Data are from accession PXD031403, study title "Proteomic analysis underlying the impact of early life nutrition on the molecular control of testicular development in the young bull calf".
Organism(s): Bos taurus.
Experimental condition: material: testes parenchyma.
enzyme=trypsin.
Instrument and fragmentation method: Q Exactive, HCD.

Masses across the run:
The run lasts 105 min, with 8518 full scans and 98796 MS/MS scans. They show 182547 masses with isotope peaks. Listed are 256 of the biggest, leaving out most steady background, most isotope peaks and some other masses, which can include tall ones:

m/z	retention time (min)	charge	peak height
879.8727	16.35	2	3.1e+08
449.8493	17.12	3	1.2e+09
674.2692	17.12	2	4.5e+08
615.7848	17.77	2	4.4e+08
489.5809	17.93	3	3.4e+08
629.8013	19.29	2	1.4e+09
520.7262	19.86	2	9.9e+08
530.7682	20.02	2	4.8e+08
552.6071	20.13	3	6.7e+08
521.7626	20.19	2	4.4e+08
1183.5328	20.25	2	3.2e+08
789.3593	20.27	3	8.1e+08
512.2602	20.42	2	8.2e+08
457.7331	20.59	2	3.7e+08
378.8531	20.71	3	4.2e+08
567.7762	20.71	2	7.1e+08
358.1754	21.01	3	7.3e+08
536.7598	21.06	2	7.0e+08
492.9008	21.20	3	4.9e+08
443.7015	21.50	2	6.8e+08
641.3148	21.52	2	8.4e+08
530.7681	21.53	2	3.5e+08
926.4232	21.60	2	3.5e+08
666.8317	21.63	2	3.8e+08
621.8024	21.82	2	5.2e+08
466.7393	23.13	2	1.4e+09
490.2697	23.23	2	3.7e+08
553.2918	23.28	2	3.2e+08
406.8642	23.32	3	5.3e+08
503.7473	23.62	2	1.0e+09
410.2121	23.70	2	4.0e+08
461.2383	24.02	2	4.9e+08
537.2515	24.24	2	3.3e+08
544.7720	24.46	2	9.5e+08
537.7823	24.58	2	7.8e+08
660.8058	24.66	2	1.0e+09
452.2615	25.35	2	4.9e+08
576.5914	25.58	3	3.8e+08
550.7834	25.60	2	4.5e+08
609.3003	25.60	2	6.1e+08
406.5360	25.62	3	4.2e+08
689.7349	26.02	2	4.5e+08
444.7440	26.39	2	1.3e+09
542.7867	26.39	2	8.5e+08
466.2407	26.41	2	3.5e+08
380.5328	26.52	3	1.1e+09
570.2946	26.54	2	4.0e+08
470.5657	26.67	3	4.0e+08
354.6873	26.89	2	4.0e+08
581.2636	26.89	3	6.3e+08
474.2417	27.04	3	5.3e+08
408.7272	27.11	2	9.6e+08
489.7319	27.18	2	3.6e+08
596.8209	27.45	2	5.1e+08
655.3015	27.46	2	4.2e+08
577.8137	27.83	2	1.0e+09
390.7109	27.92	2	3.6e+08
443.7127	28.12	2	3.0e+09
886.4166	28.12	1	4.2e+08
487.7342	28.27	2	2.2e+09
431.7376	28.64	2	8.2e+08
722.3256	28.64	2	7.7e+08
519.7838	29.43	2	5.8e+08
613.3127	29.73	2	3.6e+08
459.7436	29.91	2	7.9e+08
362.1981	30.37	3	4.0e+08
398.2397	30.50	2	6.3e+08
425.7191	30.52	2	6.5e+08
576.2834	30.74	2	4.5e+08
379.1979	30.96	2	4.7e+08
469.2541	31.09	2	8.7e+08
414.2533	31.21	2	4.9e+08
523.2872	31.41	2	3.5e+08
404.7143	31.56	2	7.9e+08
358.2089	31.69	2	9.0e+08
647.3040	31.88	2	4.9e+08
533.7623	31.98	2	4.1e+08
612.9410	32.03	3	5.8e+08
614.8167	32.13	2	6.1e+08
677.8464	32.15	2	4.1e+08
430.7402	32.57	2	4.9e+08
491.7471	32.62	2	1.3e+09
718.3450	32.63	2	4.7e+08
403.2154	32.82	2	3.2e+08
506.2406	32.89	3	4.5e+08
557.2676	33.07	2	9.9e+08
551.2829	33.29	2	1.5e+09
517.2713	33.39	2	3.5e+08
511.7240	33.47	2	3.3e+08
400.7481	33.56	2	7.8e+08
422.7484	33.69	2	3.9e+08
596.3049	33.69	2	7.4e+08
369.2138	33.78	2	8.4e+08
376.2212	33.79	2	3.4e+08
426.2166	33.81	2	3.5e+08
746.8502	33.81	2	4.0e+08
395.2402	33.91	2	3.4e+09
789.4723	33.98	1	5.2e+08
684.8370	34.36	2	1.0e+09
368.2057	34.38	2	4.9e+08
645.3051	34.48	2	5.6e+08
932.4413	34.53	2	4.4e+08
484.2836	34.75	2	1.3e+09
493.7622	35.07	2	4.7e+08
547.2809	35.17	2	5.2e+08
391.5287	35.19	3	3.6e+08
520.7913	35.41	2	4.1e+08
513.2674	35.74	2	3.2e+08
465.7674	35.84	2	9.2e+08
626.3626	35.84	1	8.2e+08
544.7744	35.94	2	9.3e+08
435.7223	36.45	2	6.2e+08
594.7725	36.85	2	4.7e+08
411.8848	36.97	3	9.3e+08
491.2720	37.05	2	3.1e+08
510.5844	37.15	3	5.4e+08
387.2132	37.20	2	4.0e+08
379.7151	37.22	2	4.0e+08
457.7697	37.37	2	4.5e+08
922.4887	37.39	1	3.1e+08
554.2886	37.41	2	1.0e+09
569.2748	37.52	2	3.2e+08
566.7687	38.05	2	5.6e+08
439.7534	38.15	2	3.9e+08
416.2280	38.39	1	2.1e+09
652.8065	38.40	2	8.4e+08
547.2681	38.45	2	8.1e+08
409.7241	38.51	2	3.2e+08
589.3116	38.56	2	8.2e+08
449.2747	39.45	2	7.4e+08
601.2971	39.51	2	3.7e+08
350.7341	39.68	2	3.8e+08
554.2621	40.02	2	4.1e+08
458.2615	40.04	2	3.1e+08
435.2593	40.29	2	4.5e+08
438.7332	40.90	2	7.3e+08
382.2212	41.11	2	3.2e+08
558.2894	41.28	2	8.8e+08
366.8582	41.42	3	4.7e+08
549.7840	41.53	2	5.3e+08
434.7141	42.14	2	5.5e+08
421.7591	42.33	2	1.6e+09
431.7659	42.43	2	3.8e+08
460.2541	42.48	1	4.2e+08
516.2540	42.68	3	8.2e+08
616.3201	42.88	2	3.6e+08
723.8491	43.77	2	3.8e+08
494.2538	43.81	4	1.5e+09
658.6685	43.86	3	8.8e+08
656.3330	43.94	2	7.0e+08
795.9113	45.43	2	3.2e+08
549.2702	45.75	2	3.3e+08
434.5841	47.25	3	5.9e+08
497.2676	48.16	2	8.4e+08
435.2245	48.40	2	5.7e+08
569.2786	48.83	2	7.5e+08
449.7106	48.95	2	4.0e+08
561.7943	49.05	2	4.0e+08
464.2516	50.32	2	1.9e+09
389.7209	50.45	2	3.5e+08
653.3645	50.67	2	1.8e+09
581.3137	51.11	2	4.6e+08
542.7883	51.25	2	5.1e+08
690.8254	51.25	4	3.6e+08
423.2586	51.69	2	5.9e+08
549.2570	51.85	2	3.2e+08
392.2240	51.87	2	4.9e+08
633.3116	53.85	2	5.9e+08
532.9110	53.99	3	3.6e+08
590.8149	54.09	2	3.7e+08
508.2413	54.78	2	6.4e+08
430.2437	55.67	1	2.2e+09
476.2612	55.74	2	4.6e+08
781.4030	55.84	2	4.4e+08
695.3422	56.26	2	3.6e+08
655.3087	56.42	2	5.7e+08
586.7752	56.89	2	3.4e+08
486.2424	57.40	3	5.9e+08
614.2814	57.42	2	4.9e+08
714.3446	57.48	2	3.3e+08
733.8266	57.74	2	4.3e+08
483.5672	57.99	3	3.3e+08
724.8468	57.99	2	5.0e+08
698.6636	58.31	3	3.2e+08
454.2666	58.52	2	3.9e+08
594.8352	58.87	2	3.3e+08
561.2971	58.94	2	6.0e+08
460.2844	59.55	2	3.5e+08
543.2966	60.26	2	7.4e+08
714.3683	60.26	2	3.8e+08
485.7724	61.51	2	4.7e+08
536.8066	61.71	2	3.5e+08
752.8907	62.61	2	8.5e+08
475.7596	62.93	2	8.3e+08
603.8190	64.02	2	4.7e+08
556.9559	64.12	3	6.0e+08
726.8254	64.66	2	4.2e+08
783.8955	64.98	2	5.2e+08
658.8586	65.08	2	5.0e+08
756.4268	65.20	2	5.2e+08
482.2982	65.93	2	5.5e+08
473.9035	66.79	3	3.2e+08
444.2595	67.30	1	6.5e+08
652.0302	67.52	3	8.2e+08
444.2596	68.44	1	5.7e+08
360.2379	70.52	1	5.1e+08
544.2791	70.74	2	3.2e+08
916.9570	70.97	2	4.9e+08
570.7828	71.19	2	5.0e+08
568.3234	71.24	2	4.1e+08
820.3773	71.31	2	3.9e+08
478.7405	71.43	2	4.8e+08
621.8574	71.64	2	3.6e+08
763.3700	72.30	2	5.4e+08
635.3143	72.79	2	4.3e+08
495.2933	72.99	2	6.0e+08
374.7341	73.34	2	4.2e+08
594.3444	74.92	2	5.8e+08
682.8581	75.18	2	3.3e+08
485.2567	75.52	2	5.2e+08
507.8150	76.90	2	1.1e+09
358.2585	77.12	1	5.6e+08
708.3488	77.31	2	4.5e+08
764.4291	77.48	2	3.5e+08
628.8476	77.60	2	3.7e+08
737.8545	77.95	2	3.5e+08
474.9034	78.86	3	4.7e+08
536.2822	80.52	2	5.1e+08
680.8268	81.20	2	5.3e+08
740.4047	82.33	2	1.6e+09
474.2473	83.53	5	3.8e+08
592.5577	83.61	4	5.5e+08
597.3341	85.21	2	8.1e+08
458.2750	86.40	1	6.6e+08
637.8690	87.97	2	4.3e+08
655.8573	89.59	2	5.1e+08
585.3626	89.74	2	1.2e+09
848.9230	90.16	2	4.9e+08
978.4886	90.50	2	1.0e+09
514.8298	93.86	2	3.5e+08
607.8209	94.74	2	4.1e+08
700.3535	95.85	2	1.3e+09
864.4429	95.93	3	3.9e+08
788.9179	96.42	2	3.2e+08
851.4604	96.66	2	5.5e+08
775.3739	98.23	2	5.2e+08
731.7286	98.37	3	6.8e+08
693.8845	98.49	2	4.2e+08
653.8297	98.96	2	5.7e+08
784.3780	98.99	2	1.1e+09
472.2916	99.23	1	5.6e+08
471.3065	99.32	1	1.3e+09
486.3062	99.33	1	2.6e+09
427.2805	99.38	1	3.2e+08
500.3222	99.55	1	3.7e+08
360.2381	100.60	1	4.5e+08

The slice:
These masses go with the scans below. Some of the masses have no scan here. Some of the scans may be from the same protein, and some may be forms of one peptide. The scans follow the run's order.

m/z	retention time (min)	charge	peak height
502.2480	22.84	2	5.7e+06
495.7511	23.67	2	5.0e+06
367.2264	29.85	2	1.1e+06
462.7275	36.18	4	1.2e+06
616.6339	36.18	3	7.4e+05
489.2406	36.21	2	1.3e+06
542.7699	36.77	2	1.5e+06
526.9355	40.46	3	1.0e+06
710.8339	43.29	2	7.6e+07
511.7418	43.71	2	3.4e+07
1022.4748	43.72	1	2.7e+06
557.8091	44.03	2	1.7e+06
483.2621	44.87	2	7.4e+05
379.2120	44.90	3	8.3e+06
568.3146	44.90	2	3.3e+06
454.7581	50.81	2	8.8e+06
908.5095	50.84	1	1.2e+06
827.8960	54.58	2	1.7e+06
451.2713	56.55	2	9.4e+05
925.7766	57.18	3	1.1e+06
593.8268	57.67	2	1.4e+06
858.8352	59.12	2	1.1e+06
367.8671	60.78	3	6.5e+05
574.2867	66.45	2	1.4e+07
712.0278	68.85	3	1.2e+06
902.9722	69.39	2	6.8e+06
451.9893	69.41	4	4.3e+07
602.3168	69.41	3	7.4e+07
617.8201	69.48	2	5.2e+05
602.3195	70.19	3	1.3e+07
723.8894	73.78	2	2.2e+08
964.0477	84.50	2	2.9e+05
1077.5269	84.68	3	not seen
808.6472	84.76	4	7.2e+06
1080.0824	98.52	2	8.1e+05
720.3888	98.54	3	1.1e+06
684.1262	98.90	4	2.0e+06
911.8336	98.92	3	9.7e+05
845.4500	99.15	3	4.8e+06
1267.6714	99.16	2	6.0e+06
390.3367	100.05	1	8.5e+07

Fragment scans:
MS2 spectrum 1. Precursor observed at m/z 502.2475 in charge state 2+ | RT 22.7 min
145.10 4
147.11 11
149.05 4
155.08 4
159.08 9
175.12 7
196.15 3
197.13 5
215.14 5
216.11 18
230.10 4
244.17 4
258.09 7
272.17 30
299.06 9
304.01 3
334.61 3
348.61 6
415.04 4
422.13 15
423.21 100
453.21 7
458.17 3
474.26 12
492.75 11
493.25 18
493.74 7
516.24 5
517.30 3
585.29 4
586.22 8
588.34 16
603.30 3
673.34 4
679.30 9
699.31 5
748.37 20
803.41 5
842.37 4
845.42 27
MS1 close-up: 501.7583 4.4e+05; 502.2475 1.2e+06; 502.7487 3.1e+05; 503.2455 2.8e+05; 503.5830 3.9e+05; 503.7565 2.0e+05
Peak identities:
147.11	y1 +K
517.30	y4 +EQI
588.34	y5 +A
748.37	y6 +C(+57.02)
845.42	y7 +P
423.21	y7^2+
159.08	b2 +GT
493.25	precursor-H2O^2+
230.10	int. PC(+57.02)-CO
258.09	int. PC(+57.02)
458.17	int. PC(+57.02)AE
699.31	int. PC(+57.02)AEQI
Match: GTPC(+57.02)AEQIK
Estimated confidence: confident, 99%
Also possible: none
Protein: BRCA2 and CDKN1A-interacting protein (BCCIP, Q2NL37)

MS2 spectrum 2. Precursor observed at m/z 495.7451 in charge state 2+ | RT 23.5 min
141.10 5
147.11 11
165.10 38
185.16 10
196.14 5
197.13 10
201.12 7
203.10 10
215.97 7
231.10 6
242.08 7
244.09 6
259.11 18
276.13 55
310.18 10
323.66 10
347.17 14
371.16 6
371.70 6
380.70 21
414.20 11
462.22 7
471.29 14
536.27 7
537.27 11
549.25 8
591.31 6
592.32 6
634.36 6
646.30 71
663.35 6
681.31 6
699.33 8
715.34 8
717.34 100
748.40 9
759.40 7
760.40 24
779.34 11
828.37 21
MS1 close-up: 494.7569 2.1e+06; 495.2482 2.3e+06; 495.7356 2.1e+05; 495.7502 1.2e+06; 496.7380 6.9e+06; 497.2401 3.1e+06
Peak identities:
147.11	y1 +K
462.22	y4 +EGE
715.34	b6
Match: EKDREGEK
Estimated confidence: unlikely, 20%
Also possible: TEPATDLSR isolated at M+1, unlikely, 15%

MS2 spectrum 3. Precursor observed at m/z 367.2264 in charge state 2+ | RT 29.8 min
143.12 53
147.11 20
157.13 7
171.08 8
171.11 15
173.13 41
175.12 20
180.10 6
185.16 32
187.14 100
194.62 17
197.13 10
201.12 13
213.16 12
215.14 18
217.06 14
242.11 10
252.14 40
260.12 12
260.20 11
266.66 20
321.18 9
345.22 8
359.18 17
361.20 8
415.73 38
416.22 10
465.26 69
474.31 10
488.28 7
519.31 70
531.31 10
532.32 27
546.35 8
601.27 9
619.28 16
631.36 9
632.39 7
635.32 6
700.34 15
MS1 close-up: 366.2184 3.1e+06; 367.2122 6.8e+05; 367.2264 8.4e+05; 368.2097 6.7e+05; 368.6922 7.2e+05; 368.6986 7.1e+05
Peak identities:
147.11	y1 +K
260.20	y2 +L
519.31	y5 +TSA
215.14	b2 +TI
201.12	y4-NH3^2+
197.13	b2-H2O
187.14	a2
242.11	int. TSA-H2O
260.12	int. TSA
Match: TITSALK
Estimated confidence: probable, 90%
Also possible: TLTSALK, unlikely, 5%
Protein: Rho GTPase-activating protein 10 (ARHGAP10, Q08DP6)

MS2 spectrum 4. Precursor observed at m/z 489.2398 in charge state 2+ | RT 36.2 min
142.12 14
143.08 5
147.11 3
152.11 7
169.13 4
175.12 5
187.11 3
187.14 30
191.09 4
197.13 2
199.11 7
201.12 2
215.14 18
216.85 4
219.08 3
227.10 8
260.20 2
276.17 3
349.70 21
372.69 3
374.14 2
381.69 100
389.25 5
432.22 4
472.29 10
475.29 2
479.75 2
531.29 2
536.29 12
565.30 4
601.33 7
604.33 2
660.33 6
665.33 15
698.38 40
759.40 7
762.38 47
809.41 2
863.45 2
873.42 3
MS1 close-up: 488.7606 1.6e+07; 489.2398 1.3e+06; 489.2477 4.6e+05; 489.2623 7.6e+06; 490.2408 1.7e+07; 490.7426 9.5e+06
Peak identities:
175.12	y1 +R
531.29	y4 +QLD
660.33	y5 +E
759.40	y6 +V
219.08	b2 +SM
873.42	y7-NH3
191.09	a2
Match: SMVEQLDR
Estimated confidence: probable, 90%
Also possible: none
Protein: BRCA2 and CDKN1A-interacting protein (BCCIP, Q2NL37)

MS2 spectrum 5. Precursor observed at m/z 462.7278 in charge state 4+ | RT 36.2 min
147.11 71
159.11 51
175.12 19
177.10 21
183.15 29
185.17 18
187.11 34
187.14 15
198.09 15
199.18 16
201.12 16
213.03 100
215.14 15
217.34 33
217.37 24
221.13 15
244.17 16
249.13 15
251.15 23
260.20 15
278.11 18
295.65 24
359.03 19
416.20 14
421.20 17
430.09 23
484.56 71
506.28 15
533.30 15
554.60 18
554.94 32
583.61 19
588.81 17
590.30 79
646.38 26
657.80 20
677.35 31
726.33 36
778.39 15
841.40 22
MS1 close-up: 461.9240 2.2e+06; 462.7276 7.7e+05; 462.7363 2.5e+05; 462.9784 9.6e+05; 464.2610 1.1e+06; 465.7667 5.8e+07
Peak identities:
147.11	y1 +K
590.30	y5
295.65	y5^2+
841.40	y8 +GGH
421.20	y8^2+
657.80	y12^2+
726.33	y13^2+ +H
484.56	y13^3+
554.60	y15^3+ +PL
416.20	y15^4+
583.61	y16^3+ +S
187.11	b2 +VS
159.11	a2
251.15	int. LH
554.94	y15^3+ M+1
Match: VSPLHEAC(+57.02)LGGHPSC(+57.02)VK
Estimated confidence: probable, 90%
Also possible: none
Protein: Ankyrin repeat and SOCS box containing 9 (ASB9, G3MZM5)

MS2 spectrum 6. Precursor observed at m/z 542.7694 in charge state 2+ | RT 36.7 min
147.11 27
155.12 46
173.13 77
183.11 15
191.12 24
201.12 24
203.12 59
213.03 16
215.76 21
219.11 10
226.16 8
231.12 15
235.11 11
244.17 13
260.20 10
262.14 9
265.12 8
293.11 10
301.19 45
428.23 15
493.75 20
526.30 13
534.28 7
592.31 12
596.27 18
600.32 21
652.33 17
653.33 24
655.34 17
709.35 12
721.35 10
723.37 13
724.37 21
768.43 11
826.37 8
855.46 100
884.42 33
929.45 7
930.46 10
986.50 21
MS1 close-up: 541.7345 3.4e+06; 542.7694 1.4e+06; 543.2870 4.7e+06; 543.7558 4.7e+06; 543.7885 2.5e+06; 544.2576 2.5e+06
Peak identities:
147.11	y1 +K
301.19	y3 +PG
592.31	y5 +YQ
721.35	y6 +E
884.42	y7 +Y
201.12	b2 +SI
183.11	b2-H2O
173.13	a2
Match: SIYEYQPGK
Estimated confidence: confident, 98%
Also possible: none
Protein: Sorbin and SH3 domain containing 1 (SORBS1, A0A3Q1LRD5)

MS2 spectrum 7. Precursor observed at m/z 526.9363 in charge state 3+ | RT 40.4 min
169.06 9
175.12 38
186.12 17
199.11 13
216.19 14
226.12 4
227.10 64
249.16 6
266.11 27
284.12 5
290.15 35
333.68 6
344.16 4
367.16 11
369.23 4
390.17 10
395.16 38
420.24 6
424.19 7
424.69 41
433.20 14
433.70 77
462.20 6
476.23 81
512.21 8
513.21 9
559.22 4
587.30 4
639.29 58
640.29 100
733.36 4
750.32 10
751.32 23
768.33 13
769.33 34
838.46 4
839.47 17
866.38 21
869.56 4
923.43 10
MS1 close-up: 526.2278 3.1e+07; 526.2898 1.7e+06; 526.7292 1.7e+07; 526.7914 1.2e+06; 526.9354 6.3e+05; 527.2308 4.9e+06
Peak identities:
333.68	y5^2+
587.30	y10^2+
733.36	y12^2+ +YE
249.16	a2
Match: LYEHIAADDRFTK
Estimated confidence: probable, 90%
Also possible: none
Protein: Lanosterol synthase (LSS, P84466)
Probably co-isolated: EGPEYWDR/2 at m/z 526.23, with y1 175.12, b3 284.12, y2 290.15, y3 476.23, y4 639.29, y5 768.33

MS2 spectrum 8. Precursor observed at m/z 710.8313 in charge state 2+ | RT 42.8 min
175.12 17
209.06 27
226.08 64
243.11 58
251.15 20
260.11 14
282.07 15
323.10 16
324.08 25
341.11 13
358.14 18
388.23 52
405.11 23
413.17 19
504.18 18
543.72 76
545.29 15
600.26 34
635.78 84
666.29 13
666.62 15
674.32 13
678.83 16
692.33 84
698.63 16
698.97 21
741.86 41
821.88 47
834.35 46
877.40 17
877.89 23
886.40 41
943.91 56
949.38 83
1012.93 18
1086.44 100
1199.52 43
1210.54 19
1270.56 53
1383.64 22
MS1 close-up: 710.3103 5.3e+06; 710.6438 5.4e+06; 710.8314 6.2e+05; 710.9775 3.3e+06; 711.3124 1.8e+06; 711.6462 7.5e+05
Peak identities:
175.12	y1 +R
251.15	b2 +HL
678.83	precursor-CH4SO^2+
Match: HLNTEDM(+15.99)EIFR
Estimated confidence: possible, 60%
Also possible: none
Protein: Signal transducer and activator of transcription (STAT2, E1B8Z4), if the peptide is right

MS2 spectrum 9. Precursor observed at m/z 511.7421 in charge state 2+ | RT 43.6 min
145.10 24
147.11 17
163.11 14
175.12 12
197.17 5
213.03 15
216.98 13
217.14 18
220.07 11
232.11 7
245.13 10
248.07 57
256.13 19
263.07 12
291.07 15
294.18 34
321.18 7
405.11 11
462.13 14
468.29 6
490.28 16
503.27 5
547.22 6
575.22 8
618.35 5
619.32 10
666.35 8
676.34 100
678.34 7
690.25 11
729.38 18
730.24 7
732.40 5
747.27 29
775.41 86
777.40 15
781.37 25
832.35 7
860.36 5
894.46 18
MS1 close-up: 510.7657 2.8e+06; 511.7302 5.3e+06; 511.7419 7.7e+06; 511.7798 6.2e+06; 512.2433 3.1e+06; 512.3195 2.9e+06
Peak identities:
175.12	y1 +R
490.28	y4 +MLA
619.32	y5 +E
676.34	y6 +G
775.41	y7 +V
248.07	b2 +SC(+57.02)
220.07	a2
217.14	int. ML-CO
245.13	int. ML
Match: SC(+57.02)VGEMLAR
Estimated confidence: confident, 99%
Also possible: none
Protein: Steroid 17-alpha-hydroxylase/17,20 lyase (CYP17A1, P05185)

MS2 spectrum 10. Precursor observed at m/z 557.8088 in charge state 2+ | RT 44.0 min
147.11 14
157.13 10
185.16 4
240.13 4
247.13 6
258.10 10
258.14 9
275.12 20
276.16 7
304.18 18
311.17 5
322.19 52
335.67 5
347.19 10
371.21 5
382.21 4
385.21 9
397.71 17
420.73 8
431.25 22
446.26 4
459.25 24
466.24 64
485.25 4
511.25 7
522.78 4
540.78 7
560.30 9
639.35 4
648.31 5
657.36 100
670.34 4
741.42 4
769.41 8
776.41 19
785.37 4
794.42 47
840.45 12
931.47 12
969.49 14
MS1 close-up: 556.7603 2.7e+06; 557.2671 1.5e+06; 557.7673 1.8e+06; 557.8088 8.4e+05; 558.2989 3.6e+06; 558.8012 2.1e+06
Peak identities:
147.11	y1 +K
446.26	y4 +EGL
Match: AELQQVEGLK
Estimated confidence: possible, 60%
Also possible: none
Protein: RUN and FYVE domain-containing protein 1 (RUFY1, A0AAA9T405), if the peptide is right

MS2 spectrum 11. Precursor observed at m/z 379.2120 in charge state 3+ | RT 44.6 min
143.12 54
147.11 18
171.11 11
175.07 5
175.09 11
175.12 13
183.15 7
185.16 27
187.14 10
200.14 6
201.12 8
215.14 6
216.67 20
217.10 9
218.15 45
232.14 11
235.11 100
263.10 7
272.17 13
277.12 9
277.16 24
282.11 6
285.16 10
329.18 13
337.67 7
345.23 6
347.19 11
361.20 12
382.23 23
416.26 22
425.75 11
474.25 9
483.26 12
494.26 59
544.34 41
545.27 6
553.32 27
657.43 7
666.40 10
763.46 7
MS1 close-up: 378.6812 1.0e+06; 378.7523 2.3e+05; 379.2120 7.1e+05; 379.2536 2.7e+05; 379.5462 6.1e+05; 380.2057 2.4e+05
Peak identities:
175.12	y1 +R
345.23	y3 +VA
416.26	y4 +A
553.32	y5 +H
277.16	y5^2+
666.40	y6 +L
763.46	y7 +P
382.23	y7^2+
425.75	y8^2+ +S
483.26	y9^2+ +D
171.11	b2 +GL
474.25	y9-H2O^2+
143.12	a2
Match: GLDSPLHAVAR
Estimated confidence: confident, 99%
Also possible: none
Protein: Ankyrin repeat and SOCS box containing 9 (ASB9, G3MZM5)

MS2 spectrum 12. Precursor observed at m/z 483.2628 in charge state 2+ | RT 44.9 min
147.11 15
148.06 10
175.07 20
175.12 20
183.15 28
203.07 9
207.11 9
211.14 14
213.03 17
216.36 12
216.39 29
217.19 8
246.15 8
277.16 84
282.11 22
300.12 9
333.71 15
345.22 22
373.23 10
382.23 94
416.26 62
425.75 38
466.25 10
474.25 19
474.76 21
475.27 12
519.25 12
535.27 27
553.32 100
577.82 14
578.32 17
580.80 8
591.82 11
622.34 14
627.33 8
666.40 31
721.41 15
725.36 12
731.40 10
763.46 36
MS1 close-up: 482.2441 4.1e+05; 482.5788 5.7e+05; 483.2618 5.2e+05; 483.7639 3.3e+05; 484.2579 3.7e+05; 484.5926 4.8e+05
Compared with scan 11, the neutral mass is about 170.10 Da lighter. The peaks in common include that scan's y3, y4, y5, y5^2+, y6, y7, y7^2+ and y8^2+.
Peak identities:
175.12	y1 +R
246.15	y2 +A
345.22	y3 +V
416.26	y4 +A
553.32	y5 +H
277.16	y5^2+
666.40	y6 +L
333.71	y6^2+
763.46	y7 +P
382.23	y7^2+
425.75	y8^2+ +S
203.07	b2 +DS
300.12	b3 +P
282.11	b3-H2O
175.07	a2
474.25	precursor-H2O^2+
183.15	int. PL-CO
211.14	int. PL
474.76	precursor-H2O^2+ M+1
Match: DSPLHAVAR
Estimated confidence: confident, 99%
Also possible: none
Protein: Ankyrin repeat and SOCS box containing 9 (ASB9, G3MZM5)

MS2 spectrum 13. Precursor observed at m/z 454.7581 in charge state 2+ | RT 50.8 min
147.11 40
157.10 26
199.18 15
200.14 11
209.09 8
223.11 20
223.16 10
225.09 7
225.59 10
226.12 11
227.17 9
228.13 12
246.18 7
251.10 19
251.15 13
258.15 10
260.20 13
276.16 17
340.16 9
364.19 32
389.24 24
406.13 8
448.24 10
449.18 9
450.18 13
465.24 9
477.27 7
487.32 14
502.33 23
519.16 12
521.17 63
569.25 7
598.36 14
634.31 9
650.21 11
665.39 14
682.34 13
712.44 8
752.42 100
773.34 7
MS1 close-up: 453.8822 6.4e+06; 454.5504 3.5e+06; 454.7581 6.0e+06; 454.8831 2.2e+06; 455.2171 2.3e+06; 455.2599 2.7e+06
Peak identities:
147.11	y1 +K
276.16	y2 +E
389.24	y3 +L
502.33	y4 +L
665.39	y5 +Y
752.42	y6 +S
157.10	b2 +GV
258.15	y2-H2O
226.12	b3-H2O
364.19	int. SYL
477.27	int. SYLL
Match: GVSYLLEK
Estimated confidence: confident, 99%
Also possible: none
Protein: Lanosterol synthase (LSS, P84466)

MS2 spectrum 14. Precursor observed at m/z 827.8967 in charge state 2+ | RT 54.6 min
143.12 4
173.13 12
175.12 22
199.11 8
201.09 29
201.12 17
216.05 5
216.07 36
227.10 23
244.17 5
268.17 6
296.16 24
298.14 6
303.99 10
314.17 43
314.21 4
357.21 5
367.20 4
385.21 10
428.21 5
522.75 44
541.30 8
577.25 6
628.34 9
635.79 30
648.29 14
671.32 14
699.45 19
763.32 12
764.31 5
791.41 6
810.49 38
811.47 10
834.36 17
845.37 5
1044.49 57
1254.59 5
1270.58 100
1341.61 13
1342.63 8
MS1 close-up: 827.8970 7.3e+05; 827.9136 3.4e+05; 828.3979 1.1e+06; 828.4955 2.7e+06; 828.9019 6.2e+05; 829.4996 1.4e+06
Peak identities:
175.12	y1 +R
577.25	y6
648.29	y7 +A
834.36	y9 +AD
1044.49	y11 +PL
522.75	y11^2+
1270.58	y13 +PE
635.79	y13^2+
1341.61	y14 +A
671.32	y14^2+
201.09	b2 +EA
314.17	b3 +L
385.21	b4 +A
296.16	b3-H2O
367.20	b4-H2O
357.21	a4
199.11	int. PE-CO
227.10	int. PE
298.14	int. APE
Match: EALAPEPLADAC(+57.02)GGGAR
Estimated confidence: confident, 99%
Also possible: none
Protein: Endoplasmic reticulum metallopeptidase 1 (ERMP1, F1MI95)

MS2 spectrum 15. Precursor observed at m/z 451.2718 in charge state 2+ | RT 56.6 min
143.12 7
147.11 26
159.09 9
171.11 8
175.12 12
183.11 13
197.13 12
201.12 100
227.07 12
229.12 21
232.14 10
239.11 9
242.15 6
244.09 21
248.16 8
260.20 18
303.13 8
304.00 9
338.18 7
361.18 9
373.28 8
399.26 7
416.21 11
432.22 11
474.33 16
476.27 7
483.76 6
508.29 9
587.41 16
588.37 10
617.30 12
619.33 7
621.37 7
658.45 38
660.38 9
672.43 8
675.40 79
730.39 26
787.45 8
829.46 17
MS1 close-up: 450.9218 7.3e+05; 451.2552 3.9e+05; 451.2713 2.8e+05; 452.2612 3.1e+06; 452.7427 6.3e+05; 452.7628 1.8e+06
Peak identities:
147.11	y1 +K
260.20	y2 +L
373.28	y3 +L
474.33	y4 +T
587.41	y5 +I
658.45	y6 +A
244.09	b2 +DQ
227.07	b2-NH3
399.26	int. AITL
Match: DQAITLLK
Estimated confidence: confident, 99%
Also possible: none
Protein: Tensin 2 (TNS2, A0AAA9RZF9)
Probably co-isolated: LGITHVLNAAEGR/3 at m/z 450.92, with b2 171.11, y1 175.12, y2 232.14, y3 361.18, y4 432.22, y6 617.30, b6 621.37, y7 730.39, y8 829.46

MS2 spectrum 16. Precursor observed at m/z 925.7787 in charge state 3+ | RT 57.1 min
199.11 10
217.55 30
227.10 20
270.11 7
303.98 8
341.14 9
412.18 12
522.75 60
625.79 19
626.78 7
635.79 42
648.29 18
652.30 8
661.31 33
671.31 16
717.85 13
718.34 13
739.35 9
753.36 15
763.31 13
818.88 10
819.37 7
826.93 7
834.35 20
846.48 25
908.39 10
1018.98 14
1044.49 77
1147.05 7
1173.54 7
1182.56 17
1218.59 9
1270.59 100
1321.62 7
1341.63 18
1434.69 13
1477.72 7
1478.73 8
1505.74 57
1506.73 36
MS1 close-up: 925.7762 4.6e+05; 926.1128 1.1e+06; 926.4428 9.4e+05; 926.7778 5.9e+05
Relative to scan 14, the neutral mass is about 1120.54 Da heavier. The peaks in common include that scan's y7, y9, y11, y11^2+, y13, y13^2+, y14 and y14^2+. Shifted by that mass: that scan's b2 to 1321.62 (b13 here), b3 to 1434.69 (b14 here), b4 to 1505.74 (b15 here).
Peak identities:
648.29	y7
763.31	y8 +D
834.35	y9 +A
1044.49	y11 +PL
522.75	y11^2+
1173.54	y12 +E
1270.59	y13 +P
635.79	y13^2+
1341.63	y14 +A
671.31	y14^2+
1018.98	y20^2+
1147.05	y22^2+ +QQ
1182.56	y23^2+ +A
270.11	b3 +DGP
341.14	b4 +A
412.18	b5 +A
739.35	b8 +AQQ
625.79	b12^2+
1321.62	b13 +A
661.31	b13^2+
1434.69	b14 +L
717.85	b14^2+
1505.74	b15 +A
753.36	b15^2+
626.78	y13-H2O^2+
818.88	y17-H2O^2+
819.37	b9-NH3
652.30	b13-H2O^2+
199.11	int. PE-CO
227.10	int. PE
718.34	b14^2+ M+1
Match: DGPAAAQQPEREALAPEPLADAC(+57.02)GGGAR
Estimated confidence: confident, 99%
Also possible: none
Protein: Endoplasmic reticulum metallopeptidase 1 (ERMP1, F1MI95)

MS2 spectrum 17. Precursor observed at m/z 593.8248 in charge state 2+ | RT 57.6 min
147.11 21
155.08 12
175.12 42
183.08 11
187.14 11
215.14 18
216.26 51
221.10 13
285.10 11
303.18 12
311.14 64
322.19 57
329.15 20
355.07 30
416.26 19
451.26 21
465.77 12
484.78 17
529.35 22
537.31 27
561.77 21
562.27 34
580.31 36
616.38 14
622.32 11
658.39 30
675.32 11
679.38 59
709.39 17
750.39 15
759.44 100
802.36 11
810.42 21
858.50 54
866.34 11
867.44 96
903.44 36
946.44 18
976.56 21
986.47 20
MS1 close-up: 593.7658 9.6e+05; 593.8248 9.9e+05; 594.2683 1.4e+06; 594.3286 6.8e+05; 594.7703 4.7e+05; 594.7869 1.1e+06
Peak identities:
175.12	y1 +R
303.18	y2 +Q
416.26	y3 +L
529.35	y4 +L
658.39	y5 +E
759.44	y6 +T
858.50	y7 +V
329.15	b3 +EAQ
484.78	y8-H2O^2+
183.08	b2-H2O
311.14	b3-H2O
867.44	b8-NH3
Match: EAQVTELLQR
Estimated confidence: confident, 99%
Also possible: none
Protein: Signal transducer and activator of transcription (STAT2, E1B8Z4)
Probably co-isolated: DGM(+15.99)GMVEYLR/2 at m/z 593.77, with y3 451.26, y4 580.31, y5 679.38, y6 810.42

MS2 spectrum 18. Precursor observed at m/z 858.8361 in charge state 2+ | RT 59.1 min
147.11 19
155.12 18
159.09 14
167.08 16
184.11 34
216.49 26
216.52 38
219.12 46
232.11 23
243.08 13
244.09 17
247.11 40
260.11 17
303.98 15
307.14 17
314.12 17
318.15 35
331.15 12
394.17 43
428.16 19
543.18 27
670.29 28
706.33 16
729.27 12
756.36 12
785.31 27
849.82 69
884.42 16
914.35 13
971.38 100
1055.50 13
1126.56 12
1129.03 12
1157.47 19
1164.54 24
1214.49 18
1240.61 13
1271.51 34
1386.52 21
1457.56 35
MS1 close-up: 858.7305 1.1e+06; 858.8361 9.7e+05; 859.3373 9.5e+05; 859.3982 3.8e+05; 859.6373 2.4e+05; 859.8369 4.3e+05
Peak identities:
147.11	y1 +K
307.14	y2 +C(+57.02)
394.17	y3 +S
670.29	y5 +FE
785.31	y6 +D
914.35	y7 +E
971.38	y8 +G
1157.47	y9 +W
1214.49	y10 +G
1271.51	y11 +G
1386.52	y12 +D
1457.56	y13 +A
729.27	y13^2+
260.11	b2 +QM
331.15	b3 +A
243.08	b2-NH3
314.12	b3-NH3
428.16	b4-H2O
543.18	b6-NH3
232.11	a2
849.82	precursor-H2O^2+
244.09	int. ADG
159.09	imm. W
Match: QMADGGWGEDFESC(+57.02)K
Estimated confidence: confident, 99%
Also possible: none
Protein: Lanosterol synthase (LSS, P84466)

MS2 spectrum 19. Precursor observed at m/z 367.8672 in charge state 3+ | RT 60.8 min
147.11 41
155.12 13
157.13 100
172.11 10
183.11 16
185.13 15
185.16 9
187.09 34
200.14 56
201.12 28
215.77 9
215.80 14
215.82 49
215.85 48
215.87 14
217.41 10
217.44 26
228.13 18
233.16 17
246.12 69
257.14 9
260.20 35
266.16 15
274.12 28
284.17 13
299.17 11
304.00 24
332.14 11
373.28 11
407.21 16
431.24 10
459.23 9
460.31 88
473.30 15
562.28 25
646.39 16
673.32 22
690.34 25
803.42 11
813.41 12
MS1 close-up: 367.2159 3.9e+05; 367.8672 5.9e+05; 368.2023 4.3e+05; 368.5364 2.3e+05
Peak identities:
147.11	y1 +K
284.17	y2 +H
431.24	y3 +F
562.28	y4 +M
690.34	y5 +Q
803.42	y6 +L
459.23	y7^2+ +N
185.13	b2 +AI
299.17	b3 +N
266.16	y2-H2O
673.32	y5-NH3
157.13	a2
Match: AINLQMFHK
Estimated confidence: confident, 99%
Also possible: none
Protein: RUN and FYVE domain-containing protein 1 (RUFY1, A0AAA9T405)

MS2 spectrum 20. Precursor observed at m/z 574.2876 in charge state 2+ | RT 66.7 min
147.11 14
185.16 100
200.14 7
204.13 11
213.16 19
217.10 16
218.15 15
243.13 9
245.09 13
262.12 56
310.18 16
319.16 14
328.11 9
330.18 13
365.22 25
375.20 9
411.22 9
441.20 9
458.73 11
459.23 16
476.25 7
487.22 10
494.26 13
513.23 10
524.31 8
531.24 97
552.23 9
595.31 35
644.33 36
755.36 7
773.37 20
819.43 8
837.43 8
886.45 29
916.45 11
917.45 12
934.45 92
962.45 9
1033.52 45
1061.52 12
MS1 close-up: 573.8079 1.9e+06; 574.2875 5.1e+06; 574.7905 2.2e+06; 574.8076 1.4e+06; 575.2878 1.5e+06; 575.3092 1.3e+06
Peak identities:
147.11	y1 +K
204.13	y2 +G
319.16	y3 +D
531.24	y5 +PD
644.33	y6 +I
773.37	y7 +E
886.45	y8 +L
262.12	b2 +FN
375.20	b3 +L
513.23	y5-H2O
755.36	y7-H2O
245.09	b2-NH3
487.22	b4-NH3
328.11	int. PDD
441.20	int. IPDD
Match: FNLEIPDDGK
Estimated confidence: confident, 99%
Also possible: none
Protein: Steroid 17-alpha-hydroxylase/17,20 lyase (CYP17A1, P05185)

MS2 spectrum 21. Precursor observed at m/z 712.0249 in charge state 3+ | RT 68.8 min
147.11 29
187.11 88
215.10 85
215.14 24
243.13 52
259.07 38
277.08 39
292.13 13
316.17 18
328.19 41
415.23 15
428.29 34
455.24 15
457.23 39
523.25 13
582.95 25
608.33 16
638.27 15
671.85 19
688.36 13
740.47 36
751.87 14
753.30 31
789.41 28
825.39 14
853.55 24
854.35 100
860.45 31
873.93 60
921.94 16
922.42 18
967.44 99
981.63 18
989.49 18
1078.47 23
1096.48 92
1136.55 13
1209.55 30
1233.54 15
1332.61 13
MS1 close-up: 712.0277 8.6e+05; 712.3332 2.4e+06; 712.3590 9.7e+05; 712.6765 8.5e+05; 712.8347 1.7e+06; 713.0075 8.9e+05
Peak identities:
147.11	y1 +K
688.36	y6
789.41	y7 +T
860.45	y8 +A
989.49	y9 +E
1136.55	y10 +F
455.24	b9-H2O^2+
Match: TVK(+58.01)GPDGLTAFEATDNQAIK
Estimated confidence: unlikely, 35%
Also possible: none
Protein: Myotrophin (MTPN, Q3T0F7), if the peptide is right

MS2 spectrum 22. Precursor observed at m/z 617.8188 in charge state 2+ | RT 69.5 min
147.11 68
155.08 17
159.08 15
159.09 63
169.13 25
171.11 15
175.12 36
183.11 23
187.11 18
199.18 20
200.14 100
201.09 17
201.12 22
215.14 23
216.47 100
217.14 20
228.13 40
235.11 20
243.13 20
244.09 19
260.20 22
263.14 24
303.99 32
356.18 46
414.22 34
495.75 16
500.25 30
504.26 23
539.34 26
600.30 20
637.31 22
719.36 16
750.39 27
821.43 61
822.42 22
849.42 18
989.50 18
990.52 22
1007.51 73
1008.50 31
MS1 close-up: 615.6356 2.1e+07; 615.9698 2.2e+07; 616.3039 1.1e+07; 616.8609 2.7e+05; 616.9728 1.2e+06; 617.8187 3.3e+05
Peak identities:
147.11	y1 +K
500.25	y4 +HSE
637.31	y5 +H
750.39	y6 +L
821.43	y7 +A
1007.51	y8 +W
504.26	y8^2+
228.13	b2 +NL
414.22	b3 +W
989.50	y8-H2O
495.75	y8-NH3^2+
200.14	a2
159.09	imm. W
Match: NLWALHHSEK
Estimated confidence: confident, 99%
Also possible: none
Protein: Steroid 17-alpha-hydroxylase/17,20 lyase (CYP17A1, P05185)

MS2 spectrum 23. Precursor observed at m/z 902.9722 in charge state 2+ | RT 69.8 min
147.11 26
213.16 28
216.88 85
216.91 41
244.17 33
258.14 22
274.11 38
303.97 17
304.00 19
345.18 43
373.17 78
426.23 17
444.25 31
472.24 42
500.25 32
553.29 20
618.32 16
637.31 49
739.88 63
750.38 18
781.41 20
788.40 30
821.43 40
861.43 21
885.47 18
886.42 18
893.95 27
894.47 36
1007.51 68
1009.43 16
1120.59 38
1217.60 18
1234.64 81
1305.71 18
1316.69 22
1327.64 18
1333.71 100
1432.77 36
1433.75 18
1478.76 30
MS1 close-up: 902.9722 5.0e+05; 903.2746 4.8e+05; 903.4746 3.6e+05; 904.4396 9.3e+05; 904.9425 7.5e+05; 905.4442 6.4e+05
Compared with scan 22, the neutral mass is about 570.31 Da heavier. Shared peaks include scan 22's y1, y4, y5, y6, y7 and y8.
Peak identities:
147.11	y1 +K
500.25	y4 +HSE
637.31	y5 +H
750.38	y6 +L
821.43	y7 +A
1007.51	y8 +W
1120.59	y9 +L
1234.64	y10 +N
1333.71	y11 +V
1432.77	y12 +V
274.11	b3 +GTD
373.17	b4 +V
472.24	b5 +V
1305.71	b12
258.14	y2-H2O
345.18	y3-H2O
1217.60	y10-NH3
1316.69	y11-NH3
781.41	b8-NH3
444.25	a5
894.47	precursor-NH3^2+
Match: GTDVVVNLWALHHSEK
Estimated confidence: confident, 99%
Also possible: none
Protein: Steroid 17-alpha-hydroxylase/17,20 lyase (CYP17A1, P05185)

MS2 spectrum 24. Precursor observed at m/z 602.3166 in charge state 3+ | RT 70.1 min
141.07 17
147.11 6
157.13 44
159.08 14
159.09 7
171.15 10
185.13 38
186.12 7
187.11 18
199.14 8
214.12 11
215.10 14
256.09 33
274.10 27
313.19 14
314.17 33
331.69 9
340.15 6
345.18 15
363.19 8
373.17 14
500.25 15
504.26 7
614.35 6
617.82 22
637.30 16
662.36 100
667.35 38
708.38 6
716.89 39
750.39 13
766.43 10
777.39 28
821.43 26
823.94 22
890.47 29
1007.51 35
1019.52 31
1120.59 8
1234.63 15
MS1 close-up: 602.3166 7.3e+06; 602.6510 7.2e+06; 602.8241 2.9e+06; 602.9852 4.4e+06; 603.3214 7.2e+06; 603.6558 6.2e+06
Same neutral mass as scan 23, in a different charge state and at about the same time. Shared peaks include scan 23's y1, y4, y5, y6, y7, y8, y9 and y10.
Peak identities:
147.11	y1 +K
363.19	y3 +SE
500.25	y4 +H
637.30	y5 +H
750.39	y6 +L
821.43	y7 +A
1007.51	y8 +W
504.26	y8^2+
1120.59	y9 +L
1234.63	y10 +N
617.82	y10^2+
667.35	y11^2+ +V
716.89	y12^2+ +V
766.43	y13^2+ +V
823.94	y14^2+ +D
159.08	b2 +GT
274.10	b3 +D
373.17	b4 +V
345.18	y3-H2O
141.07	b2-H2O
256.09	b3-H2O
157.13	int. AL-CO
171.15	int. VV-CO
185.13	int. AL
186.12	int. VN-CO
187.11	int. DV-CO
199.14	int. VV
214.12	int. VN
215.10	int. DV
313.19	int. VVN
314.17	int. DVV
159.09	imm. W
Match: GTDVVVNLWALHHSEK
Estimated confidence: confident, 99%
Also possible: none
Protein: Steroid 17-alpha-hydroxylase/17,20 lyase (CYP17A1, P05185)

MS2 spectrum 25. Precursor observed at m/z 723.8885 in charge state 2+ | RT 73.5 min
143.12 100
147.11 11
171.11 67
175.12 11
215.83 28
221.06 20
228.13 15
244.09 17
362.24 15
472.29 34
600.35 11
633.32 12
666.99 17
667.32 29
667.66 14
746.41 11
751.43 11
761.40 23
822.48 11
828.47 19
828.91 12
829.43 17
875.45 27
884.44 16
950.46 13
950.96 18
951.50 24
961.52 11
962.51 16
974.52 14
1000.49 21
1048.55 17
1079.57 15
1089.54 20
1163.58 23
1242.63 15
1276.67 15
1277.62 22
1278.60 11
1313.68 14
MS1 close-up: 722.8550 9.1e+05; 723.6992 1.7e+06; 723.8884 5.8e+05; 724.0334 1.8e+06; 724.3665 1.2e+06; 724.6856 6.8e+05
Peak identities:
147.11	y1 +K
761.40	y7
961.52	y9 +SI
1048.55	y10 +S
1163.58	y11 +D
1276.67	y12 +I
171.11	b2 +AV
143.12	a2
Match: AVIDSSIGDLTIDK
Estimated confidence: probable, 90%
Also possible: none
Protein: Steroid 17-alpha-hydroxylase/17,20 lyase (CYP17A1, P05185)
Probably co-isolated: GIVDQSQQAYQEAFEISKK/3 at m/z 723.70, with y3 362.24, y6 751.43, y7 822.48, y9 1079.57, y10 1242.63, y11 1313.68

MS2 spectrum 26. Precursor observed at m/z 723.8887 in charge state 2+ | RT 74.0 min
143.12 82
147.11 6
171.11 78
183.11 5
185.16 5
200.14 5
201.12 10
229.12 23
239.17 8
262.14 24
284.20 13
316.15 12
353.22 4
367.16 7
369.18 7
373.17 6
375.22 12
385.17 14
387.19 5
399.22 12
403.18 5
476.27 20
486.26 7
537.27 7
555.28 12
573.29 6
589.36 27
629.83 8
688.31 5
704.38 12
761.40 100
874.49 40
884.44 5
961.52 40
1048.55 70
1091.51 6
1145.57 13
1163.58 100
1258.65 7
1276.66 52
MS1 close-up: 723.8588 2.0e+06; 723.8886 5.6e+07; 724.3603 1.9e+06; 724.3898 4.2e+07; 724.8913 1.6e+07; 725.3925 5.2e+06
Same precursor as scan 25. Shared peaks include that scan's b2, y1, y7, y9, y10, y11 and y12.
Peak identities:
147.11	y1 +K
262.14	y2 +D
375.22	y3 +I
476.27	y4 +T
589.36	y5 +L
704.38	y6 +D
761.40	y7 +G
874.49	y8 +I
961.52	y9 +S
1048.55	y10 +S
1163.58	y11 +D
1276.66	y12 +I
171.11	b2 +AV
284.20	b3 +I
399.22	b4 +D
486.26	b5 +S
573.29	b6 +S
1145.57	y11-H2O
1258.65	y12-H2O
629.83	y12-H2O^2+
555.28	b6-H2O
143.12	a2
183.11	int. SI-H2O
201.12	int. SI
229.12	int. ID
316.15	int. IDS
373.17	int. SIGD
387.19	int. GDLT
403.18	int. IDSS
Match: AVIDSSIGDLTIDK
Estimated confidence: confident, 99%
Also possible: none
Protein: Steroid 17-alpha-hydroxylase/17,20 lyase (CYP17A1, P05185)

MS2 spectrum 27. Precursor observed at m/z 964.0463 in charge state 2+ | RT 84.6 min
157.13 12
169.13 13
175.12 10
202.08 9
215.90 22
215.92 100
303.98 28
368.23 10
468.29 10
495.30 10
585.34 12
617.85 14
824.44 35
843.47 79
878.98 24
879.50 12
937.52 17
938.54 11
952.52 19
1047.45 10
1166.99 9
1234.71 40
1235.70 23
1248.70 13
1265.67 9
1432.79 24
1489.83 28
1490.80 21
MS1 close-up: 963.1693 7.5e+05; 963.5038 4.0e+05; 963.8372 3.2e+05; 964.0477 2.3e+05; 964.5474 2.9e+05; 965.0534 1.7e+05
Peak identities:
175.12	y1 +R
468.29	y4 +PVP
824.44	y8
937.52	y9 +L
1234.71	y12 +PTV
617.85	y12^2+
1432.79	y14 +PT
1489.83	y15 +G
843.47	y17^2+ +PV
878.98	y18^2+ +A
495.30	b6
Match: VAAPVGPTPTVLPMGAPVPR
Estimated confidence: probable, 90%
Also possible: none
Protein: Splicing factor 3b subunit 2 (SF3B2, F1MC31)

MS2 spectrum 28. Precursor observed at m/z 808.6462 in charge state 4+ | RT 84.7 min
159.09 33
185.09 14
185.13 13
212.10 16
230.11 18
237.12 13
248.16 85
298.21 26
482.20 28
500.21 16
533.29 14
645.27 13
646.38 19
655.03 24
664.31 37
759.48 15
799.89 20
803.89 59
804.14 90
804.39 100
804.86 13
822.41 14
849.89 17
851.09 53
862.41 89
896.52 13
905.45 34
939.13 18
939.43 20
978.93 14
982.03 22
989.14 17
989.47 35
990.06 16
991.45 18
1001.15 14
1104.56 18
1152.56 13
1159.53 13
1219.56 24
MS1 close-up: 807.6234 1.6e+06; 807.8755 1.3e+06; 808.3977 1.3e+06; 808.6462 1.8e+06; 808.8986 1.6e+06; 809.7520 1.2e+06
Peak identities:
248.16	y2 +TK
533.29	y5 +GLD
646.38	y6 +L
759.48	y7 +L
896.52	y8 +H
982.03	y18^2+
655.03	y18^3+
851.09	y23^3+
905.45	y24^3+ +Y
939.13	y25^3+ +T
1001.15	y26^3+ +W
230.11	b2 +QT
939.43	b15^2+
862.41	b22^3+
212.10	b2-H2O
500.21	b4-NH3
1159.53	b20-NH3^2+
803.89	precursor-H2O^4+
804.14	precursor-NH3^4+
159.09	imm. W
804.39	precursor-NH3^4+ M+1
Match: QTWTYSQEEDPVREQSGLEAHLLGLDTK isolated at M+1
Estimated confidence: probable, 90%
Also possible: none
Protein: Lanosterol synthase (LSS, P84466)

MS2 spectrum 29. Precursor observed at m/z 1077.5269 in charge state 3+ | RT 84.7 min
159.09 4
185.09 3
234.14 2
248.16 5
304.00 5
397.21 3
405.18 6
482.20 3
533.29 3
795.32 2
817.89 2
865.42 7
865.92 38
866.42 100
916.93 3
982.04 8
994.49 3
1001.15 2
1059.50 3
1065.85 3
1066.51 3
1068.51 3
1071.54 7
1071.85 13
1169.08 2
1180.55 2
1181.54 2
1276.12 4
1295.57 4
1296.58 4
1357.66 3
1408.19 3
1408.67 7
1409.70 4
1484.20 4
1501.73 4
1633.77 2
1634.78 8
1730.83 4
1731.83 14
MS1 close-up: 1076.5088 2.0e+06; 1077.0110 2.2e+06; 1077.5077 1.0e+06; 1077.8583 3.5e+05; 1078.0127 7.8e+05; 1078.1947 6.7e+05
Peak identities:
248.16	y2 +TK
533.29	y5 +GLD
982.04	y18^2+
1276.12	y23^2+
1357.66	y24^2+ +Y
1408.19	y25^2+ +T
1001.15	y26^3+ +W
1071.54	precursor-H2O^3+
1071.85	precursor-NH3^3+
159.09	imm. W
Match: QTWTYSQEEDPVREQSGLEAHLLGLDTK
Estimated confidence: possible, 60%
Also possible: none
Protein: Lanosterol synthase (LSS, P84466), if the peptide is right

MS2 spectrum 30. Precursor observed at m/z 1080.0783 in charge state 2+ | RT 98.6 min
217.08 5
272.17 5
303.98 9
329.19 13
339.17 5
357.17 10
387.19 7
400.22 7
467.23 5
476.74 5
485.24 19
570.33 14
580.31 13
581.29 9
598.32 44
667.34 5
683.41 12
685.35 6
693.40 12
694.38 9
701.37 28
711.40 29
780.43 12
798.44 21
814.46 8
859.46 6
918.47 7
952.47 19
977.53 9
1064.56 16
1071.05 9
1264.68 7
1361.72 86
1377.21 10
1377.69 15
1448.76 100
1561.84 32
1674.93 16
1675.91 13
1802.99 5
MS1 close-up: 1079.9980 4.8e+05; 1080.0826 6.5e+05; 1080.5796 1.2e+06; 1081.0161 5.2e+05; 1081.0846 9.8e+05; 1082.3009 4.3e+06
Peak identities:
272.17	y2 +PR
329.19	y3 +G
701.37	y7
814.46	y8 +L
977.53	y9 +Y
1064.56	y10 +S
1264.68	y12 +SL
1361.72	y13 +P
1448.76	y14 +S
1561.84	y15 +I
1674.93	y16 +L
1802.99	y17 +Q
357.17	b4
485.24	b5 +Q
598.32	b6 +L
711.40	b7 +I
798.44	b8 +S
339.17	b4-H2O
467.23	b5-H2O
580.31	b6-H2O
581.29	b6-NH3
693.40	b7-H2O
694.38	b7-NH3
780.43	b8-H2O
570.33	a6
683.41	a7
400.22	int. GTQL
Match: PTGTQLISPSLSYLPFGAGPR
Estimated confidence: confident, 99%
Also possible: none
Protein: Steroid 17-alpha-hydroxylase/17,20 lyase (CYP17A1, P05185)

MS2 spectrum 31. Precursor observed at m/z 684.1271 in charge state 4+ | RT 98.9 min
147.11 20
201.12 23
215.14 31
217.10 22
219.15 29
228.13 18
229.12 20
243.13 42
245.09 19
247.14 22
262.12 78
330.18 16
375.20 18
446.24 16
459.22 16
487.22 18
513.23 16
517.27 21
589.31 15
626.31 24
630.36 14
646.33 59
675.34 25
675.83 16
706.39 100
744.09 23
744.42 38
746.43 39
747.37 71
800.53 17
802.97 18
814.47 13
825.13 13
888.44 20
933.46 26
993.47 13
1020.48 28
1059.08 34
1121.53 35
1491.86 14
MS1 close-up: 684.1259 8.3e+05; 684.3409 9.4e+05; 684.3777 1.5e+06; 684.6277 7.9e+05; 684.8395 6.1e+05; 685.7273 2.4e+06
Compared with scan 20, the neutral mass is about 1585.92 Da heavier. Shared peaks include that scan's b2, b3 and y1.
Peak identities:
147.11	y1 +K
800.53	y7
1491.86	y14
746.43	y14^2+
802.97	y15^2+ +L
1059.08	y20^2+
706.39	y20^3+
744.09	y21^3+ +I
262.12	b2 +FN
375.20	b3 +L
245.09	b2-NH3
487.22	b4-NH3
513.23	int. PDDGK
626.31	int. PDDGKL
744.42	y21^3+ M+1
Match: FNLEIPDDGKLPSLEGHASLVLQIK
Estimated confidence: probable, 90%
Also possible: none
Protein: Steroid 17-alpha-hydroxylase/17,20 lyase (CYP17A1, P05185)

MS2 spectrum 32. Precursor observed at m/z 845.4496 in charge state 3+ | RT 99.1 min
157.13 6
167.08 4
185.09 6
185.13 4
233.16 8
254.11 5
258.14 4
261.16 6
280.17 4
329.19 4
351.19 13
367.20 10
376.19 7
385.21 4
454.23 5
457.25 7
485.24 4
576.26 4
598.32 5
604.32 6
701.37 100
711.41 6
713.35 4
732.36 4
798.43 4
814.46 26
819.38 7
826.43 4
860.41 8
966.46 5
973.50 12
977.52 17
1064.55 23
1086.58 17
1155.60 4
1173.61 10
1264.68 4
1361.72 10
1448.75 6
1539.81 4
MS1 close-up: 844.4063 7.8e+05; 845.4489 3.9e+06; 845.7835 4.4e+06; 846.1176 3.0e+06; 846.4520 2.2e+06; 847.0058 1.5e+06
Against scan 30, this peptide measures about 375.18 Da heavier. Shared peaks include that scan's y3, y7, y8, y9, y10, y12, y13 and y14. Shifted by that mass: scan 30's b4 to 732.36 (b7 here), b5 to 860.41 (b8 here), b6 to 973.50 (b9 here), b7 to 1086.58 (b10 here), b8 to 1173.61 (b11 here).
Peak identities:
329.19	y3 +GPR
457.25	y5 +GA
604.32	y6 +F
701.37	y7 +P
351.19	y7^2+
814.46	y8 +L
977.52	y9 +Y
1064.55	y10 +S
1264.68	y12 +SL
1361.72	y13 +P
1448.75	y14 +S
261.16	b2 +FL
376.19	b3 +D
732.36	b7
860.41	b8 +Q
973.50	b9 +L
1086.58	b10 +I
1173.61	b11 +S
1155.60	b11-H2O
1539.81	b15-H2O
233.16	a2
167.08	int. SP-H2O
185.09	int. SP
385.21	int. ISPS
485.24	int. PTGTQ
598.32	int. PTGTQL
Match: FLDPTGTQLISPSLSYLPFGAGPR
Estimated confidence: confident, 99%
Also possible: none
Protein: Steroid 17-alpha-hydroxylase/17,20 lyase (CYP17A1, P05185)

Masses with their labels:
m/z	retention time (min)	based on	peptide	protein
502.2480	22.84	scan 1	GTPC(+57.02)AEQIK	BCCIP
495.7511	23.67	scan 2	EKDREGEK (only a guess)	-
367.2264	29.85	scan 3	TITSALK	ARHGAP10
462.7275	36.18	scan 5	VSPLHEAC(+57.02)LGGHPSC(+57.02)VK	ASB9
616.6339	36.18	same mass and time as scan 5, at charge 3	VSPLHEAC(+57.02)LGGHPSC(+57.02)VK	ASB9
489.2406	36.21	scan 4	SMVEQLDR	BCCIP
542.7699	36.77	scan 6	SIYEYQPGK	SORBS1
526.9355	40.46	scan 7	LYEHIAADDRFTK	LSS
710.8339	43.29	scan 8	HLNTEDM(+15.99)EIFR (uncertain)	STAT2, if the peptide is right
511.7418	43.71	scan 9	SC(+57.02)VGEMLAR	CYP17A1
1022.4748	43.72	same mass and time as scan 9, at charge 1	SC(+57.02)VGEMLAR	CYP17A1
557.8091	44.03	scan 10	AELQQVEGLK (uncertain)	RUFY1, if the peptide is right
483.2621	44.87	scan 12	DSPLHAVAR	ASB9
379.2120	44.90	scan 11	GLDSPLHAVAR	ASB9
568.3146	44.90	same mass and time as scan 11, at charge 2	GLDSPLHAVAR	ASB9
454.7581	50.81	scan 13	GVSYLLEK	LSS
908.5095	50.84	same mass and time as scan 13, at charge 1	GVSYLLEK	LSS
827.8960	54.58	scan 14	EALAPEPLADAC(+57.02)GGGAR	ERMP1
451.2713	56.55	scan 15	DQAITLLK	TNS2
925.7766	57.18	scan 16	DGPAAAQQPEREALAPEPLADAC(+57.02)GGGAR	ERMP1
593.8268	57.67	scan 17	EAQVTELLQR	STAT2
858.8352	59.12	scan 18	QMADGGWGEDFESC(+57.02)K	LSS
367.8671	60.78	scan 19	AINLQMFHK	RUFY1
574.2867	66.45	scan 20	FNLEIPDDGK	CYP17A1
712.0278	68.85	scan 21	TVK(+58.01)GPDGLTAFEATDNQAIK (only a guess)	MTPN, if the peptide is right
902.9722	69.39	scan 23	GTDVVVNLWALHHSEK	CYP17A1
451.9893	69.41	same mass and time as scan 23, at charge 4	GTDVVVNLWALHHSEK	CYP17A1
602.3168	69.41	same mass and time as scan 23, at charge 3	GTDVVVNLWALHHSEK	CYP17A1
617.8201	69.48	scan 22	NLWALHHSEK	CYP17A1
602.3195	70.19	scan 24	GTDVVVNLWALHHSEK	CYP17A1
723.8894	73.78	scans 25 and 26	AVIDSSIGDLTIDK	CYP17A1
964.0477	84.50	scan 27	VAAPVGPTPTVLPMGAPVPR	SF3B2
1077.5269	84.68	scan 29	QTWTYSQEEDPVREQSGLEAHLLGLDTK (uncertain)	LSS, if the peptide is right
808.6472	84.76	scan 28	QTWTYSQEEDPVREQSGLEAHLLGLDTK isolated at M+1	LSS
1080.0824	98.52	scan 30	PTGTQLISPSLSYLPFGAGPR	CYP17A1
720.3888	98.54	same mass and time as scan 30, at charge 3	PTGTQLISPSLSYLPFGAGPR	CYP17A1
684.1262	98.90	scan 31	FNLEIPDDGKLPSLEGHASLVLQIK	CYP17A1
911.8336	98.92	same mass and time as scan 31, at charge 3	FNLEIPDDGKLPSLEGHASLVLQIK	CYP17A1
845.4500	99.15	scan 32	FLDPTGTQLISPSLSYLPFGAGPR	CYP17A1
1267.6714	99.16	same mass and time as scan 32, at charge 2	FLDPTGTQLISPSLSYLPFGAGPR	CYP17A1
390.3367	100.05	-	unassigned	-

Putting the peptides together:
- Scans 1 and 4: 2 peptides of BRCA2 and CDKN1A-interacting protein (BCCIP, Q2NL37). These scans cover residues 130-138 and 152-159 of its 306 residues.
- Scans 5, 11 and 12: 3 peptides of Ankyrin repeat and SOCS box containing 9 (ASB9, G3MZM5). These scans cover residues 81-97 and 209-219 of its 304 residues.
- Scans 7, 13, 18 and 28: 4 peptides of Lanosterol synthase (LSS, P84466). These scans cover residues 34-61, 319-331, 623-637 and 673-680 of its 732 residues. Scan 29 may belong here too.
- Scans 9, 20, 22, 23, 24, 25, 26, 30, 31 and 32: 8 peptides of Steroid 17-alpha-hydroxylase/17,20 lyase (CYP17A1, P05185). These scans cover residues 375-404, 417-449 and 463-487 of its 509 residues.
- Scans 14 and 16: 2 peptides of Endoplasmic reticulum metallopeptidase 1 (ERMP1, F1MI95). These scans cover residues 23-50 of its 908 residues.